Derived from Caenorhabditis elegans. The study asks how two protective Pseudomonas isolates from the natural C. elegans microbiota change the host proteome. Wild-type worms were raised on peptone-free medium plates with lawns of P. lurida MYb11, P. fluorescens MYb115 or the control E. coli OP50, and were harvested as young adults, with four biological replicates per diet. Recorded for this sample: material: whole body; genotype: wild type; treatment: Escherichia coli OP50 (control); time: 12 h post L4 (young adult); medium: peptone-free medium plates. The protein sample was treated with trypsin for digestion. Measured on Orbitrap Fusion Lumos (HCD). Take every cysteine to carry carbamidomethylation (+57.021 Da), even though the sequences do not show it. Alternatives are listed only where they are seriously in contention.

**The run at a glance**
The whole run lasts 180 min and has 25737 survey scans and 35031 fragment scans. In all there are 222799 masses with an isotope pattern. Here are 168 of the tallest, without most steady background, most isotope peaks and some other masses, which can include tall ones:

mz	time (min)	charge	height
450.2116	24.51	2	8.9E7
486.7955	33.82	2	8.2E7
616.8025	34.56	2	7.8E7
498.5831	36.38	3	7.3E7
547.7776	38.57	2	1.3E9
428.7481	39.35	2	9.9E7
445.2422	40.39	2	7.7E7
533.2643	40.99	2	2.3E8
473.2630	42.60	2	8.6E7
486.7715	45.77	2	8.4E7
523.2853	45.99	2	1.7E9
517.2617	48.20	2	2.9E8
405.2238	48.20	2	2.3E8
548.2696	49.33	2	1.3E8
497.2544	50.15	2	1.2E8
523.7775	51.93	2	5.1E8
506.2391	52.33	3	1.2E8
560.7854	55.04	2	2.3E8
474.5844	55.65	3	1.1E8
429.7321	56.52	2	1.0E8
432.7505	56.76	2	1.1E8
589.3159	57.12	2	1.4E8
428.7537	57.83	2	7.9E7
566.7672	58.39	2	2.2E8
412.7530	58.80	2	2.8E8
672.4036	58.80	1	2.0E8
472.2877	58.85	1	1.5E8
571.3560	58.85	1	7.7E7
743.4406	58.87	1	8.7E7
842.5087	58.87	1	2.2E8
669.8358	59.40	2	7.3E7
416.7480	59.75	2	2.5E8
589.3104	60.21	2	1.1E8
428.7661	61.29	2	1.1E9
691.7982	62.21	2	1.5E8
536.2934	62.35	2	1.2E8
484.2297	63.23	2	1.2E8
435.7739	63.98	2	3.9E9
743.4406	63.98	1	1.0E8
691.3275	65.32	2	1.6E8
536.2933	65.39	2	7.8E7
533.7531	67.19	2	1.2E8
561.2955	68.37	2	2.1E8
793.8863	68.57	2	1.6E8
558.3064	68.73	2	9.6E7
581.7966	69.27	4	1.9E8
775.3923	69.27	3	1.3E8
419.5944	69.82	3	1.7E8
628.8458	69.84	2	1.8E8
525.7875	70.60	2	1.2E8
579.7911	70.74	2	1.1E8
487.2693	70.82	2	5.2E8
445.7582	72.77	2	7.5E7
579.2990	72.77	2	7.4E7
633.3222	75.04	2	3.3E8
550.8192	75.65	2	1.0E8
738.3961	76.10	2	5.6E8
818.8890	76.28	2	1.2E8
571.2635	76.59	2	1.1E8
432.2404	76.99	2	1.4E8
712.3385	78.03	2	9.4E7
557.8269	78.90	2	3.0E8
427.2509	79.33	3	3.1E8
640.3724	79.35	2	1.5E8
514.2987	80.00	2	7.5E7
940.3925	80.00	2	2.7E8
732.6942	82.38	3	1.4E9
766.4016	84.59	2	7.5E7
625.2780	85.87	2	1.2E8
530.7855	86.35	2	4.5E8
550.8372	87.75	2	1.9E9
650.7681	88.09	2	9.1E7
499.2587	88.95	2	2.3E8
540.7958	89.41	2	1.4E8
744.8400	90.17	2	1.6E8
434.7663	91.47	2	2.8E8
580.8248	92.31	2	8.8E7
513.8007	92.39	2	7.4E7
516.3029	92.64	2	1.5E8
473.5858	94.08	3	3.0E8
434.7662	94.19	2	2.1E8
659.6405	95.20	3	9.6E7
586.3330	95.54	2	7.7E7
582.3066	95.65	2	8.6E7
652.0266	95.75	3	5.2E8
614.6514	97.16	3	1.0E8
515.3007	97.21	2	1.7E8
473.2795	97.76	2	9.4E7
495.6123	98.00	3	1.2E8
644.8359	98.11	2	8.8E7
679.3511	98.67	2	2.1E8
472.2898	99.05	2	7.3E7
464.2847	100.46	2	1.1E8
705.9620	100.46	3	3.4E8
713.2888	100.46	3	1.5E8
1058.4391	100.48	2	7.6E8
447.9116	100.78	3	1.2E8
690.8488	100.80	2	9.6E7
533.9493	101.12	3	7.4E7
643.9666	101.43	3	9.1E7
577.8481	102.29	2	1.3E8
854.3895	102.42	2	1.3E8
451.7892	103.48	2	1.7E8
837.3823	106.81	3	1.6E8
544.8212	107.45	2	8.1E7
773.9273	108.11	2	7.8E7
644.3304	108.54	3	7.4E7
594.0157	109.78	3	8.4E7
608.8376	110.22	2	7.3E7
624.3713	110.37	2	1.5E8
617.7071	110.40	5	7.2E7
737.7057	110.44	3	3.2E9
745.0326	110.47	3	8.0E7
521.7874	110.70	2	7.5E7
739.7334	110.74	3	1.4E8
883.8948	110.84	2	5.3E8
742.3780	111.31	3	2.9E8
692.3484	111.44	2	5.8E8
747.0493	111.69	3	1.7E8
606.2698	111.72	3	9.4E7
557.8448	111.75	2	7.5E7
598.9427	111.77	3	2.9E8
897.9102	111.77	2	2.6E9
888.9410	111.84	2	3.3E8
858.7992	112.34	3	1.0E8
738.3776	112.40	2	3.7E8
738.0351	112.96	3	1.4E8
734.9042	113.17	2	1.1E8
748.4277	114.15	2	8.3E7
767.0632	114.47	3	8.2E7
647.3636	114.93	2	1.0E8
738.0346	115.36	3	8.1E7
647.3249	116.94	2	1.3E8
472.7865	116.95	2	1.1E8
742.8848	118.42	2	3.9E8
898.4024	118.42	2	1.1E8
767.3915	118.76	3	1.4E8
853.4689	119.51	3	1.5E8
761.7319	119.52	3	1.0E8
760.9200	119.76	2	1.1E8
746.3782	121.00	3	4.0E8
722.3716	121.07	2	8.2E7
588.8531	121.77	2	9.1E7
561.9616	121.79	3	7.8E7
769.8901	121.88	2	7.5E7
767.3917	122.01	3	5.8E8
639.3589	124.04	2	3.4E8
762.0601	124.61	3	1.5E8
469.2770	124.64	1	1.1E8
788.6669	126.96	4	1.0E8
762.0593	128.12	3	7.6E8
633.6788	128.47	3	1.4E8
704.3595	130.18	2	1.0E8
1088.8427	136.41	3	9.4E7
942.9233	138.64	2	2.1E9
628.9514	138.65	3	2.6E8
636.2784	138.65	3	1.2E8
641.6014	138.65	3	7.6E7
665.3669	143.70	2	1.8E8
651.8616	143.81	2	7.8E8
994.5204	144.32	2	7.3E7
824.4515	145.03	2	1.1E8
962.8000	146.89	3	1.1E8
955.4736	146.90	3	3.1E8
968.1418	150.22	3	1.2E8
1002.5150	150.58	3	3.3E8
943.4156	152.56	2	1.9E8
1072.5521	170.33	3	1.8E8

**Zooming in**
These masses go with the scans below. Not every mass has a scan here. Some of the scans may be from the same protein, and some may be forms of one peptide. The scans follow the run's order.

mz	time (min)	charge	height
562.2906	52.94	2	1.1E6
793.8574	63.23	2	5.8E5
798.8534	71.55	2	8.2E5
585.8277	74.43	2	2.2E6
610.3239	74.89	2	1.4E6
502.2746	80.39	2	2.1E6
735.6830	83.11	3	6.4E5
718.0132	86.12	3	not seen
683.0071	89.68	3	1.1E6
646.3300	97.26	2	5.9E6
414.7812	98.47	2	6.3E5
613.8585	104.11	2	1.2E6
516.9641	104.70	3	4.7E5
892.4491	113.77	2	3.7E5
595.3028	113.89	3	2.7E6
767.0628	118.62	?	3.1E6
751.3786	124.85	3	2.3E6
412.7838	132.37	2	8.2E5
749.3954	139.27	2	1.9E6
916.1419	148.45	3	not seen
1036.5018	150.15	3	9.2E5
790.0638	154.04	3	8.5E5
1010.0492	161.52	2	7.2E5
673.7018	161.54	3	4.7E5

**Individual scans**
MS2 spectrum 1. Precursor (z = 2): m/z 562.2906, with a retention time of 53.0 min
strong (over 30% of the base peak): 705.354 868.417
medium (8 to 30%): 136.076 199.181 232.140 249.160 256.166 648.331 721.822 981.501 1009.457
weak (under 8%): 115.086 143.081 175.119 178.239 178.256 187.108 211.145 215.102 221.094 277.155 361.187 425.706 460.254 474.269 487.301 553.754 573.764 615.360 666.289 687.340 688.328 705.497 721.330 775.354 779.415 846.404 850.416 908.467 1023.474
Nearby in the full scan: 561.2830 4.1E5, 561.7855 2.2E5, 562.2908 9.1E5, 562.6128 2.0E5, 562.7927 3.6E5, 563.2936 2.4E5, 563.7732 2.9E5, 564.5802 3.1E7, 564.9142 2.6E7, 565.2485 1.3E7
ID: AALYGSTVEGR
ID confidence: 99%
Source protein: RRM domain-containing protein (sup-46, Q9XVS2)
Labelled peaks: 115.09 -> a2+, 136.08 -> immonium Y, 143.08 -> b2+, 175.12 -> y1+, 221.09 -> int YG, 232.14 -> y2+, 249.16 -> int LY-CO, 256.17 -> b3+, 277.16 -> int LY, 361.19 -> y3+, 425.71 -> y8-H2O++, 460.25 -> y4+, 648.33 -> y6+, 687.34 -> y7-H2O+, 688.33 -> y7-NH3+, 705.35 -> y7+, 868.42 -> y8+, 981.50 -> y9+

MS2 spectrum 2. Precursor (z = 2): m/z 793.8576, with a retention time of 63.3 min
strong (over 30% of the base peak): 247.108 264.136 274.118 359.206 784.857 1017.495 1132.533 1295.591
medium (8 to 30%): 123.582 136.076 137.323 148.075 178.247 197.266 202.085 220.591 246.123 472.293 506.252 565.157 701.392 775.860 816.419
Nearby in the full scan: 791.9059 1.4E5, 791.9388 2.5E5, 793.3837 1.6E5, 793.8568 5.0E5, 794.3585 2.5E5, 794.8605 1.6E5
ID: QYYDSNDQTLPSR
ID confidence: 99%
Source protein: Piwi-like protein 1 (prg-1, P90786)
Labelled peaks: 136.08 -> immonium Y, 202.09 -> int SN, 264.14 -> a2+, 274.12 -> b2-H2O+, 359.21 -> y3+, 472.29 -> y4+, 701.39 -> y6+, 784.86 -> precursor-H2O++, 816.42 -> y7+, 1017.50 -> y9+, 1132.53 -> y10+, 1295.59 -> y11+

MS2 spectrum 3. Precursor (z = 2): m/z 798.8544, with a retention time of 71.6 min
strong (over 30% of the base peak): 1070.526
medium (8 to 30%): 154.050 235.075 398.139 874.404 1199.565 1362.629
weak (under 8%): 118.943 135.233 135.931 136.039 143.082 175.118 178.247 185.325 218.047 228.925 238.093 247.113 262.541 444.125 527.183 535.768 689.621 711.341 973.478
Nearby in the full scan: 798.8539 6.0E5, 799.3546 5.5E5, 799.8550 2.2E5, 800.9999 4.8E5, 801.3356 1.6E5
ID: SM[+15.9949]YEPVYTSQYGR
ID confidence: 99%
Source protein: Aggrecan core protein (CELE_T23E7.2, Q8MXJ1)
Labelled peaks: 175.12 -> y1+, 235.08 -> b2+, 398.14 -> b3+, 527.18 -> b4+, 535.77 -> y9++, 711.34 -> y6+, 874.40 -> y7+, 973.48 -> y8+, 1070.53 -> y9+, 1199.57 -> y10+, 1362.63 -> y11+

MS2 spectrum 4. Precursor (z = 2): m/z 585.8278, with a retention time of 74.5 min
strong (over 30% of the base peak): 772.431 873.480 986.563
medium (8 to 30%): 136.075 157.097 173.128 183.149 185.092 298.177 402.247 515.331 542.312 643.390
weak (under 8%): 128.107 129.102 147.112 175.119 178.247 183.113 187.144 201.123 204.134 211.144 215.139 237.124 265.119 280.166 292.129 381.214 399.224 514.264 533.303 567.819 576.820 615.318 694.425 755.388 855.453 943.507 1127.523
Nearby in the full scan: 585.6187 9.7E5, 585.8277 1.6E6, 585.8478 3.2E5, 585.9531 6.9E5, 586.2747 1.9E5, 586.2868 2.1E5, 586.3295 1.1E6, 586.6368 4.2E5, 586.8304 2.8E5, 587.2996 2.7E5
ID: SPLTEQIQVR
ID confidence: 99%
Source protein: Spectrin beta chain (unc-70, E0AHA7)
Labelled peaks: 157.10 -> a2+, 175.12 -> y1+, 183.15 -> int PL-CO, 185.09 -> b2+, 187.14 -> int LT-CO, 211.14 -> int PL, 215.14 -> int LT, 280.17 -> b3-H2O+, 298.18 -> b3+, 381.21 -> b4-H2O+, 399.22 -> b4+, 402.25 -> y3+, 515.33 -> y4+, 533.30 -> y9-H2O++, 542.31 -> y9++, 576.82 -> precursor-H2O++, 643.39 -> y5+, 772.43 -> y6+, 873.48 -> y7+, 986.56 -> y8+

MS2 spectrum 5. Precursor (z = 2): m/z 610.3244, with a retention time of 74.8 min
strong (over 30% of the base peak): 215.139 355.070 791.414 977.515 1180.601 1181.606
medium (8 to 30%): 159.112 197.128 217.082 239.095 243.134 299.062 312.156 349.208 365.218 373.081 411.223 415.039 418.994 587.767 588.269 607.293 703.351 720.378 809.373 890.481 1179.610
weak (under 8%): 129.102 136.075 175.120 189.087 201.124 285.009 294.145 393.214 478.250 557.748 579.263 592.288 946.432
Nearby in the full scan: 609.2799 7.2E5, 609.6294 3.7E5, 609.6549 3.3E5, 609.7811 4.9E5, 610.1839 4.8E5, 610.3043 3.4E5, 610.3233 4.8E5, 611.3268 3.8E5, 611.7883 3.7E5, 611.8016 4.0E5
ID: EISVAIEETTK
ID confidence: 99%
Source protein: Ulp1 protease family, C-terminal catalytic domain containing protein (CELE_Y94H6A.10, Q75MI6)
Labelled peaks: 129.10 -> y1-H2O+, 201.12 -> int IS, 215.14 -> a2+, 243.13 -> b2+, 312.16 -> b3-H2O+, 349.21 -> y3+, 411.22 -> b4-H2O+, 478.25 -> y4+, 607.29 -> y5+, 703.35 -> y6-NH3+, 720.38 -> y6+, 791.41 -> y7+, 890.48 -> y8+, 977.52 -> y9+

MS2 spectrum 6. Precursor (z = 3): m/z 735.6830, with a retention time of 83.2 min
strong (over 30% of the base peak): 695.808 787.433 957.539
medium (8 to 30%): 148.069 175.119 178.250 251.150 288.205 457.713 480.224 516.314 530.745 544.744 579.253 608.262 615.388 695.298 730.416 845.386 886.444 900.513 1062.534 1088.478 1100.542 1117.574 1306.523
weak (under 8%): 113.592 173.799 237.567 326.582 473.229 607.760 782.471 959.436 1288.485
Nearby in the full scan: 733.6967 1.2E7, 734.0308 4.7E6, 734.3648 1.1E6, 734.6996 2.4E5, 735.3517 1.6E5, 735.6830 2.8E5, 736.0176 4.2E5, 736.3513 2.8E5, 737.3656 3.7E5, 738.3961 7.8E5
ID: no reliable match

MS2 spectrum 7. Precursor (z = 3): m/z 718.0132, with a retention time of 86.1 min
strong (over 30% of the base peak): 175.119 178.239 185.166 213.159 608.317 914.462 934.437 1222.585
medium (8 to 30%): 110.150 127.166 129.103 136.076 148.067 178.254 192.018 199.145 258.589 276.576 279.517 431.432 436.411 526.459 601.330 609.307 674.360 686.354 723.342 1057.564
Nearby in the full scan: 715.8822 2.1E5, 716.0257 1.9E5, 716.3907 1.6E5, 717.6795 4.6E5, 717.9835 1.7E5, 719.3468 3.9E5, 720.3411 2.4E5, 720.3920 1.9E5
ID: VVFRPCIANCPNDGVNYR isolated at M+1
ID confidence: 90%
Source protein: Cubilin (clec-41, P90732)
Labelled peaks: 136.08 -> immonium Y, 175.12 -> y1+, 199.15 -> b2+, 608.32 -> y5+, 609.31 -> b10++, 723.34 -> y6+, 934.44 -> y8+, 1057.56 -> b9+

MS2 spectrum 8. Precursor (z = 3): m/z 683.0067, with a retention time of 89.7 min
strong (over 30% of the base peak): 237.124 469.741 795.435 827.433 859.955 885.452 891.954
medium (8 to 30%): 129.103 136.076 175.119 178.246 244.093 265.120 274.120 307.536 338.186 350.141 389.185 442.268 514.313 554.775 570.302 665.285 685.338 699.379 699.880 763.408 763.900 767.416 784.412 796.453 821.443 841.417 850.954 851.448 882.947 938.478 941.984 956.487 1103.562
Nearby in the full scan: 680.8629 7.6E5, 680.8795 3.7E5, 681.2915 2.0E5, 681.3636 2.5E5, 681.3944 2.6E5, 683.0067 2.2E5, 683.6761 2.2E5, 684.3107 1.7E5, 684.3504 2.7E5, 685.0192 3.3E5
ID: TYEGAQFQYGIM[+15.9949]RPLTR
ID confidence: 90%
Source protein: Ulp1 protease family, C-terminal catalytic domain containing protein (CELE_Y94H6A.10, Q75MI6)
Labelled peaks: 136.08 -> immonium Y, 175.12 -> y1+, 237.12 -> a2+, 265.12 -> b2+, 699.38 -> y11++, 699.88 -> y11++ 13C, 763.41 -> y12++, 795.44 -> y14-CH4SO++, 827.43 -> y14++, 859.96 -> y15-CH4SO++, 882.95 -> y15-H2O++, 891.95 -> y15++

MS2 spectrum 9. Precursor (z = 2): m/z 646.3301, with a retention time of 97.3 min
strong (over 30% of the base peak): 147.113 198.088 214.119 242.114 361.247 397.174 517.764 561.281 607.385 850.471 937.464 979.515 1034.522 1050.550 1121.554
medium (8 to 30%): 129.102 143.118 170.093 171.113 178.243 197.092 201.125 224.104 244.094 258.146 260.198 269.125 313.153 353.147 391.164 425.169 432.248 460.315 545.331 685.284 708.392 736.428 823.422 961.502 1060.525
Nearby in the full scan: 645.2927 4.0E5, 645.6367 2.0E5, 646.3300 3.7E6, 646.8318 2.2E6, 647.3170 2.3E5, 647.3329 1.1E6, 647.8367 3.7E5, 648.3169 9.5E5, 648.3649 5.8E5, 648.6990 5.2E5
ID: GISPNDYLEGVK
ID confidence: 99%
Source protein: Piwi-like protein 1 (prg-1, P90786)
Labelled peaks: 129.10 -> y1-H2O+, 143.12 -> a2+, 147.11 -> y1+, 171.11 -> b2+, 258.15 -> b3+, 432.25 -> y4+, 517.76 -> y9++, 545.33 -> y5+, 561.28 -> y10++, 708.39 -> y6+, 823.42 -> y7+, 937.46 -> y8+, 1034.52 -> y9+, 1121.55 -> y10+

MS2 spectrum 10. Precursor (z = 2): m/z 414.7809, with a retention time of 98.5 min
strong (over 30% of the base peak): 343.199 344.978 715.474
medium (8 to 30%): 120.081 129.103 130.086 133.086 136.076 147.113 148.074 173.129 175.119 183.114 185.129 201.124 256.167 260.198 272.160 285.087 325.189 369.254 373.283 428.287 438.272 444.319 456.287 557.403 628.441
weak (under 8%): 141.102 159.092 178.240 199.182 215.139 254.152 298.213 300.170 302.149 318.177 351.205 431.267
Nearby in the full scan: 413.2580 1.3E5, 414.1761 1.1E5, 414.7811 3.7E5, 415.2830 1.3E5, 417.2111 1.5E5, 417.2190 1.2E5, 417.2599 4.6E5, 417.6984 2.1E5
ID: ISAIALLK
ID confidence: 99%
Source protein: COP9 signalosome complex subunit 5 (csn-5, P91001)
Labelled peaks: 129.10 -> y1-H2O+, 130.09 -> y1-NH3+, 147.11 -> y1+, 173.13 -> a2+, 183.11 -> b2-H2O+, 185.13 -> int AI, 201.12 -> b2+, 254.15 -> b3-H2O+, 256.17 -> int AIA, 260.20 -> y2+, 272.16 -> b3+, 298.21 -> int IAL, 343.20 -> int SAIA, 373.28 -> y3+, 428.29 -> a5+, 438.27 -> b5-H2O+, 444.32 -> y4+, 456.29 -> b5+, 557.40 -> y5+, 628.44 -> y6+, 715.47 -> y7+

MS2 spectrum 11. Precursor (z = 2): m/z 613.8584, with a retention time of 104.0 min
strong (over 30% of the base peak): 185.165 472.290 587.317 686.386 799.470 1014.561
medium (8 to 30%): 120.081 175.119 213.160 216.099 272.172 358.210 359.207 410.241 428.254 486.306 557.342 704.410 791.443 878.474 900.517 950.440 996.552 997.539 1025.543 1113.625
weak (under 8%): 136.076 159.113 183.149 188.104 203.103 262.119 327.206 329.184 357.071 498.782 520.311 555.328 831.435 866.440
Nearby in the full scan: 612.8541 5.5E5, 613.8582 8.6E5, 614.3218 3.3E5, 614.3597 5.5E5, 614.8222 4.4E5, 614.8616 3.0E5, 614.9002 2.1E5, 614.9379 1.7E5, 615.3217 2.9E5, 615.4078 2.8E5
ID: IVNTLVDLSPR
ID confidence: 99%
Source protein: DUF389 domain membrane protein (CELE_K06A5.2, O44551)
Labelled peaks: 175.12 -> y1+, 185.17 -> a2+, 188.10 -> int NT-CO, 213.16 -> b2+, 216.10 -> int NT, 272.17 -> y2+, 327.21 -> b3+, 329.18 -> int NTL, 359.21 -> y3+, 410.24 -> b4-H2O+, 428.25 -> b4+, 472.29 -> y4+, 498.78 -> y9-H2O++, 587.32 -> y5+, 686.39 -> y6+, 799.47 -> y7+, 900.52 -> y8+, 996.55 -> y9-H2O+, 997.54 -> y9-NH3+, 1014.56 -> y9+, 1113.63 -> y10+

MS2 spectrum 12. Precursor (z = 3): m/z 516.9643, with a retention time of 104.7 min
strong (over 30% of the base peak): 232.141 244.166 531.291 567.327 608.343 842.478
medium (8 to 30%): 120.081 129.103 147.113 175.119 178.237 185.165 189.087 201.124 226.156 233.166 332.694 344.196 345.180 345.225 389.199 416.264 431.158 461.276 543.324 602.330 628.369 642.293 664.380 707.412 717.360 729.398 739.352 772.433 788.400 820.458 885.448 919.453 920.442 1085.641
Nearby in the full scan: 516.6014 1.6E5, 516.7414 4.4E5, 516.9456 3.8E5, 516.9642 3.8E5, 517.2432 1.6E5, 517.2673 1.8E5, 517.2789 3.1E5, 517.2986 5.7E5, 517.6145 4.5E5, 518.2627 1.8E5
ID: TSFKPPALVFVQSK
ID confidence: 99%
Source protein: Probable ATP-dependent RNA helicase DDX52 (ddx-52, Q21736)
Labelled peaks: 120.08 -> immonium F, 129.10 -> y1-H2O+, 147.11 -> y1+, 189.09 -> b2+, 344.20 -> y3-H2O+, 345.18 -> y3-NH3+, 461.28 -> y4+, 543.32 -> y10++, 608.34 -> y5+, 707.41 -> y6+, 729.40 -> b7+, 842.48 -> b8+, 1085.64 -> y10+

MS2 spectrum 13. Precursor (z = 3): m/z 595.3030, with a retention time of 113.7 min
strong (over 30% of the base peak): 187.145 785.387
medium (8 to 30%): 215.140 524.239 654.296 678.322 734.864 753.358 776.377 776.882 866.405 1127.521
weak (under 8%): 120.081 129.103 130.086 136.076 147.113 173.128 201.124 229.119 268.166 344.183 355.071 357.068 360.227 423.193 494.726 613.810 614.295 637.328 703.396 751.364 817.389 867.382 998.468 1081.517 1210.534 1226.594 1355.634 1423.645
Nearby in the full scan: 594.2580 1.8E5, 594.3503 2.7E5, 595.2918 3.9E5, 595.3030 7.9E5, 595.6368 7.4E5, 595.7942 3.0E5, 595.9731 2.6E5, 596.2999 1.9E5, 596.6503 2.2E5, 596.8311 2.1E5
ID: TITLEVEASDTIENVK with a sodium ion in place of a proton (+21.982 Da) (unlocalised)
ID confidence: 90%
Source protein: Ubiquitin-ribosomal protein eL40 fusion protein (ubq-2, P49632) (or a close relative)
Labelled peaks: 129.10 -> y1-H2O+, 130.09 -> y1-NH3+, 147.11 -> y1+, 187.15 -> a2+, 201.12 -> int EV-CO, 215.14 -> b2+, 229.12 -> int EV, 344.18 -> int TLE, 360.23 -> y3+, 678.32 -> y12++, 703.40 -> y6+, 734.86 -> y13++, 776.38 -> y14-H2O++, 776.88 -> y14-NH3++, 785.39 -> y14++, 1081.52 -> b10+, 1127.52 -> y10+, 1226.59 -> y11+, 1355.63 -> y12+

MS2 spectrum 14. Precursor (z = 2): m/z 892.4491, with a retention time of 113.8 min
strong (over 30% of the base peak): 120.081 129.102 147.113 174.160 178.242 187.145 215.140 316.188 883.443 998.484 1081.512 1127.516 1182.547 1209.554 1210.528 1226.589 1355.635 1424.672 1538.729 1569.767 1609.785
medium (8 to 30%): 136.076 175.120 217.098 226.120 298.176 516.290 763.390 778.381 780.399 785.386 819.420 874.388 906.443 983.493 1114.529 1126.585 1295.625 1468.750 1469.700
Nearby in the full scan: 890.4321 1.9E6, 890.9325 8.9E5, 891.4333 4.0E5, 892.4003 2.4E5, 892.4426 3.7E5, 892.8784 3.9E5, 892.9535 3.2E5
Same neutral mass as scan 13, at another charge and at about the same time. Shared peaks include scan 13's b2+, b10+, y1+, y10+, y11+, y12+ and y14++.
ID: TITLEVEASDTIENVK + a sodium ion in place of a proton (+21.982 Da) (site open)
ID confidence: 90%
Source protein: Ubiquitin-ribosomal protein eL40 fusion protein (ubq-2, P49632) (or a close relative)
Labelled peaks: 129.10 -> y1-H2O+, 147.11 -> y1+, 187.15 -> a2+, 215.14 -> b2+, 298.18 -> b3-H2O+, 316.19 -> b3+, 785.39 -> y14++, 883.44 -> precursor-H2O++, 998.48 -> y9+, 1081.51 -> b10+, 1127.52 -> y10+, 1182.55 -> b11+, 1209.55 -> y11-NH3+, 1226.59 -> y11+, 1295.63 -> b12+, 1355.64 -> y12+, 1424.67 -> b13+, 1538.73 -> b14+, 1569.77 -> y14+

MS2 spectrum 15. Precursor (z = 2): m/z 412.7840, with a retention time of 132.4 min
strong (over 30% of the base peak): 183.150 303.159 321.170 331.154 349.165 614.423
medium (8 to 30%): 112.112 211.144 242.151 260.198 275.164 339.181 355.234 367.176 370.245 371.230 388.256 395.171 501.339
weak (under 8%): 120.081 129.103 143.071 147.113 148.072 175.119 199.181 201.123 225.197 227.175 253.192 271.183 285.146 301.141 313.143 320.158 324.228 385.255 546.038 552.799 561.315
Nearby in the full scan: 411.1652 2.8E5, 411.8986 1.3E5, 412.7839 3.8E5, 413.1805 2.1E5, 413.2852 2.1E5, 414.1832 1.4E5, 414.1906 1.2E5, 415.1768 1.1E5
ID: no peptide assigned

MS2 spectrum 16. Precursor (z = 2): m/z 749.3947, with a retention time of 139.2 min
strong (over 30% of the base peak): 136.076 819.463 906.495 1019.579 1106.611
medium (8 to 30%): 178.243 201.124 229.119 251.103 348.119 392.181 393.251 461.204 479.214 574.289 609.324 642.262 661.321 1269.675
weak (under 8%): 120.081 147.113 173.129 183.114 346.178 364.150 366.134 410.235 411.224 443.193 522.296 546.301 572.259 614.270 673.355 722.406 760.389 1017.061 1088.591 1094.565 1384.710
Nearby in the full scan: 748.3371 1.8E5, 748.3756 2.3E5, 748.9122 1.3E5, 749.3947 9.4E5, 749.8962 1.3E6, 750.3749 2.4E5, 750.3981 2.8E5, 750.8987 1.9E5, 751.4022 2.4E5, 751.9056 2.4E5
ID: LDYSISPLSEFVK
ID confidence: 99%
Source protein: Piwi-like protein 1 (prg-1, P90786)
Labelled peaks: 120.08 -> immonium F, 136.08 -> immonium Y, 147.11 -> y1+, 201.12 -> a2+, 229.12 -> b2+, 251.10 -> int YS, 364.15 -> int SEF, 392.18 -> b3+, 393.25 -> y3+, 410.24 -> y7++, 461.20 -> b4-H2O+, 479.21 -> b4+, 522.30 -> y4+, 574.29 -> b5-H2O+, 609.32 -> y5+, 661.32 -> b6-H2O+, 673.36 -> int PLSEFV, 722.41 -> y6+, 819.46 -> y7+, 906.50 -> y8+, 1019.58 -> y9+, 1088.59 -> y10-H2O+, 1106.61 -> y10+, 1269.68 -> y11+, 1384.71 -> y12+

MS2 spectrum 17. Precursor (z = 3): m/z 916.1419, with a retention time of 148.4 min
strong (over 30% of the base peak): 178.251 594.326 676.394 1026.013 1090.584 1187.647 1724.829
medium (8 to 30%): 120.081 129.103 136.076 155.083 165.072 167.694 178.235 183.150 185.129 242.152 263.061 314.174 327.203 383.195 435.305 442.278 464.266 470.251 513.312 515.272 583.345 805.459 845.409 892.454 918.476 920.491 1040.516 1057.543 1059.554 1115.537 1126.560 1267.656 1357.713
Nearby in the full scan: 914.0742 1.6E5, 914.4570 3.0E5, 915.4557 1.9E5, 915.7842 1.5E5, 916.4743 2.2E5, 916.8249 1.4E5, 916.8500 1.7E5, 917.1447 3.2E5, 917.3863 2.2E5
ID: IAEWNSDKLPIYEPGLDEIVFAAR
ID confidence: 90%
Source protein: UDP-glucose 6-dehydrogenase (sqv-4, Q19905)
Labelled peaks: 120.08 -> immonium F, 136.08 -> immonium Y, 155.08 -> int PG, 185.13 -> b2+, 314.17 -> b3+, 383.20 -> int PGLD, 464.27 -> y4+, 594.33 -> y11++, 805.46 -> y7+, 920.49 -> y8+, 1040.52 -> b9-NH3+, 1057.54 -> b9+, 1090.58 -> y10+, 1187.65 -> y11+, 1267.66 -> b11+

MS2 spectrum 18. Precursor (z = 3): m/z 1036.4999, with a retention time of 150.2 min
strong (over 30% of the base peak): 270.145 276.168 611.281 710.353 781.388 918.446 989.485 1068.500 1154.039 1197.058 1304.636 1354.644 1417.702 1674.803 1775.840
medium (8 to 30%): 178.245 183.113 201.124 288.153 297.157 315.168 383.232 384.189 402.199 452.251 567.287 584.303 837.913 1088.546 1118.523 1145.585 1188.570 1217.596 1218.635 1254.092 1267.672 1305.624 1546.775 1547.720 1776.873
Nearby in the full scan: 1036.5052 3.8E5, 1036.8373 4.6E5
ID: ISSINSISAVCEATGAEISEVAHAVGYDTR
ID confidence: 99%
Source protein: UDP-glucose 6-dehydrogenase (sqv-4, Q19905)
Labelled peaks: 183.11 -> b2-H2O+, 201.12 -> b2+, 270.15 -> b3-H2O+, 276.17 -> y2+, 288.15 -> b3+, 297.16 -> int SIN-H2O, 315.17 -> int SIN, 383.23 -> b4-H2O+, 402.20 -> int SSIN, 584.30 -> b6-H2O+, 611.28 -> y5+, 710.35 -> y6+, 781.39 -> y7+, 837.91 -> y16++, 918.45 -> y8+, 989.49 -> y9+, 1068.50 -> y20++, 1088.55 -> y10+, 1197.06 -> y23++, 1217.60 -> y11+, 1304.64 -> y12+, 1417.70 -> y13+, 1546.78 -> y14+, 1674.80 -> y16+, 1775.84 -> y17+

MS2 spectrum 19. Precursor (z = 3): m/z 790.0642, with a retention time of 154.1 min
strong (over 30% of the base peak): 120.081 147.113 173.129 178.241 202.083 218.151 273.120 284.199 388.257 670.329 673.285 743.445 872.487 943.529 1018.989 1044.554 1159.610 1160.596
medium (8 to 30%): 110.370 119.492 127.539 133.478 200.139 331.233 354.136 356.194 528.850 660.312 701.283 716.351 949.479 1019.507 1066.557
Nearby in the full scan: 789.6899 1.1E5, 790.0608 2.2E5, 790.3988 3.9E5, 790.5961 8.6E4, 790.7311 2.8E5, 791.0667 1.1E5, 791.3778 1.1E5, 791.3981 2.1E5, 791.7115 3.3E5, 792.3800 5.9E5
ID: SNALYNLQSAFDTAENQLGLAK
ID confidence: 99%
Source protein: Spectrin beta chain (unc-70, E0AHA7)
Labelled peaks: 120.08 -> immonium F, 147.11 -> y1+, 200.14 -> y2-H2O+, 202.08 -> b2+, 218.15 -> y2+, 273.12 -> b3+, 284.20 -> int LGL, 331.23 -> y3+, 356.19 -> int NLQ, 388.26 -> y4+, 743.45 -> y7+, 872.49 -> y8+, 943.53 -> y9+, 1159.61 -> y11+

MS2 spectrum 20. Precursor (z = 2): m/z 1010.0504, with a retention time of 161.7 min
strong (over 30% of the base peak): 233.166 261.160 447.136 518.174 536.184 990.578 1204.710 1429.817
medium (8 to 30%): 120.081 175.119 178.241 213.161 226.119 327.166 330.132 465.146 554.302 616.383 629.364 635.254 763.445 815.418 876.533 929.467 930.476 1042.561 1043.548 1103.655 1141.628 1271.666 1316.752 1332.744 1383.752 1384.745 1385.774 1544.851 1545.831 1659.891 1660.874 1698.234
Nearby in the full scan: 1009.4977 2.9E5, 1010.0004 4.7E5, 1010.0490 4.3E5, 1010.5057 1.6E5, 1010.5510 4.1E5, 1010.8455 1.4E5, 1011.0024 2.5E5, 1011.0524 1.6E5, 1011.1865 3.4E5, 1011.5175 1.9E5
ID: FLVDDPQTINIFNTIIR
ID confidence: 99%
Source protein: Piwi-like protein 1 (prg-1, P90786)
Labelled peaks: 120.08 -> immonium F, 175.12 -> y1+, 213.16 -> int LV, 226.12 -> int PQ, 233.17 -> a2+, 261.16 -> b2+, 327.17 -> int PQT, 330.13 -> int VDD, 616.38 -> y5+, 763.45 -> y6+, 876.53 -> y7+, 990.58 -> y8+, 1103.66 -> y9+, 1204.71 -> y10+, 1429.82 -> y12+, 1544.85 -> y13+, 1659.89 -> y14+

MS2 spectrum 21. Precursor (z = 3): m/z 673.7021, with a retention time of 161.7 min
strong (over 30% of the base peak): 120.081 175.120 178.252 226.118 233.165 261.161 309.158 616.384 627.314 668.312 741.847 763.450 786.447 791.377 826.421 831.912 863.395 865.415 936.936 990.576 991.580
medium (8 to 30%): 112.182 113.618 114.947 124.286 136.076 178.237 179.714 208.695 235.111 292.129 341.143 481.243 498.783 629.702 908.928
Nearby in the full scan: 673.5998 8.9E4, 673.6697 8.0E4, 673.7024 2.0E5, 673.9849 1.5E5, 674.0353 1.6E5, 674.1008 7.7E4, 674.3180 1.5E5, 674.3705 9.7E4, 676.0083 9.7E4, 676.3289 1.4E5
The same neutral mass as scan 20, at another charge and at about the same time. The peaks in common include that scan's b2+, y1+, y5+, y6+ and y8+.
ID: FLVDDPQTINIFNTIIR
ID confidence: 90%
Source protein: Piwi-like protein 1 (prg-1, P90786)
Labelled peaks: 120.08 -> immonium F, 175.12 -> y1+, 233.17 -> a2+, 261.16 -> b2+, 616.38 -> y5+, 763.45 -> y6+, 990.58 -> y8+, 991.58 -> y8+ 13C

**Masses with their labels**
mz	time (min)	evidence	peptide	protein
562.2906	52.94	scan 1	AALYGSTVEGR	sup-46
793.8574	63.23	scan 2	QYYDSNDQTLPSR	prg-1
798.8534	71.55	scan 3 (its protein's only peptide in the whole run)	SM[+15.9949]YEPVYTSQYGR	Aggrecan core protein (Q8MXJ1) (rests on one peptide)
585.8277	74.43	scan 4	SPLTEQIQVR	unc-70
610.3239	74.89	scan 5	EISVAIEETTK	Ulp1 protease family, C-terminal catalytic domain containing protein (Q75MI6)
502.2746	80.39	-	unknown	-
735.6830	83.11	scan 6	unknown	-
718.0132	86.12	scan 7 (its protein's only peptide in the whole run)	VVFRPCIANCPNDGVNYR isolated at M+1	clec-41 (rests on one peptide)
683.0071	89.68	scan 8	TYEGAQFQYGIM[+15.9949]RPLTR	Ulp1 protease family, C-terminal catalytic domain containing protein (Q75MI6)
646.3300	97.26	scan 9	GISPNDYLEGVK	prg-1
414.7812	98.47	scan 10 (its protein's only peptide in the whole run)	ISAIALLK	csn-5 (rests on one peptide)
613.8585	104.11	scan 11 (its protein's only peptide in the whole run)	IVNTLVDLSPR	DUF389 domain membrane protein (O44551) (rests on one peptide)
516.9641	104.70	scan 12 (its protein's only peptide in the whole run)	TSFKPPALVFVQSK	ddx-52 (rests on one peptide)
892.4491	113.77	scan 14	TITLEVEASDTIENVK, carrying a sodium ion in place of a proton (+21.982 Da) at an undetermined site	ubq-2 (or a close relative)
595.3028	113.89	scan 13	TITLEVEASDTIENVK, carrying a sodium ion in place of a proton (+21.982 Da) at an undetermined site	ubq-2 (or a close relative)
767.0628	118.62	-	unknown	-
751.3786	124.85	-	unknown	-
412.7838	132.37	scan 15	unknown	-
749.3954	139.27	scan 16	LDYSISPLSEFVK	prg-1
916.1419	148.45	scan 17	IAEWNSDKLPIYEPGLDEIVFAAR	sqv-4
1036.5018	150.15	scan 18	ISSINSISAVCEATGAEISEVAHAVGYDTR	sqv-4
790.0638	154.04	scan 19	SNALYNLQSAFDTAENQLGLAK	unc-70
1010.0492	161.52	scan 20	FLVDDPQTINIFNTIIR	prg-1
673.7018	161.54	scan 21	FLVDDPQTINIFNTIIR	prg-1

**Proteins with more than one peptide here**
- Scans 2, 9, 16, 20 and 21: 4 peptides of Piwi-like protein 1 (prg-1, P90786). These scans cover residues 142-158, 265-277, 475-486 and 636-648 of its 824 residues.
- Scans 4 and 19: 2 peptides of Spectrin beta chain (unc-70, E0AHA7). These scans cover residues 283-304 and 1722-1731 of its 2326 residues.
- Scans 5 and 8: 2 peptides of Ulp1 protease family, C-terminal catalytic domain containing protein (CELE_Y94H6A.10, Q75MI6). These scans cover residues 103-130 of its 181 residues.
- Scans 17 and 18: 2 peptides of UDP-glucose 6-dehydrogenase (sqv-4, Q19905). These scans cover residues 47-70 and 238-267 of its 481 residues.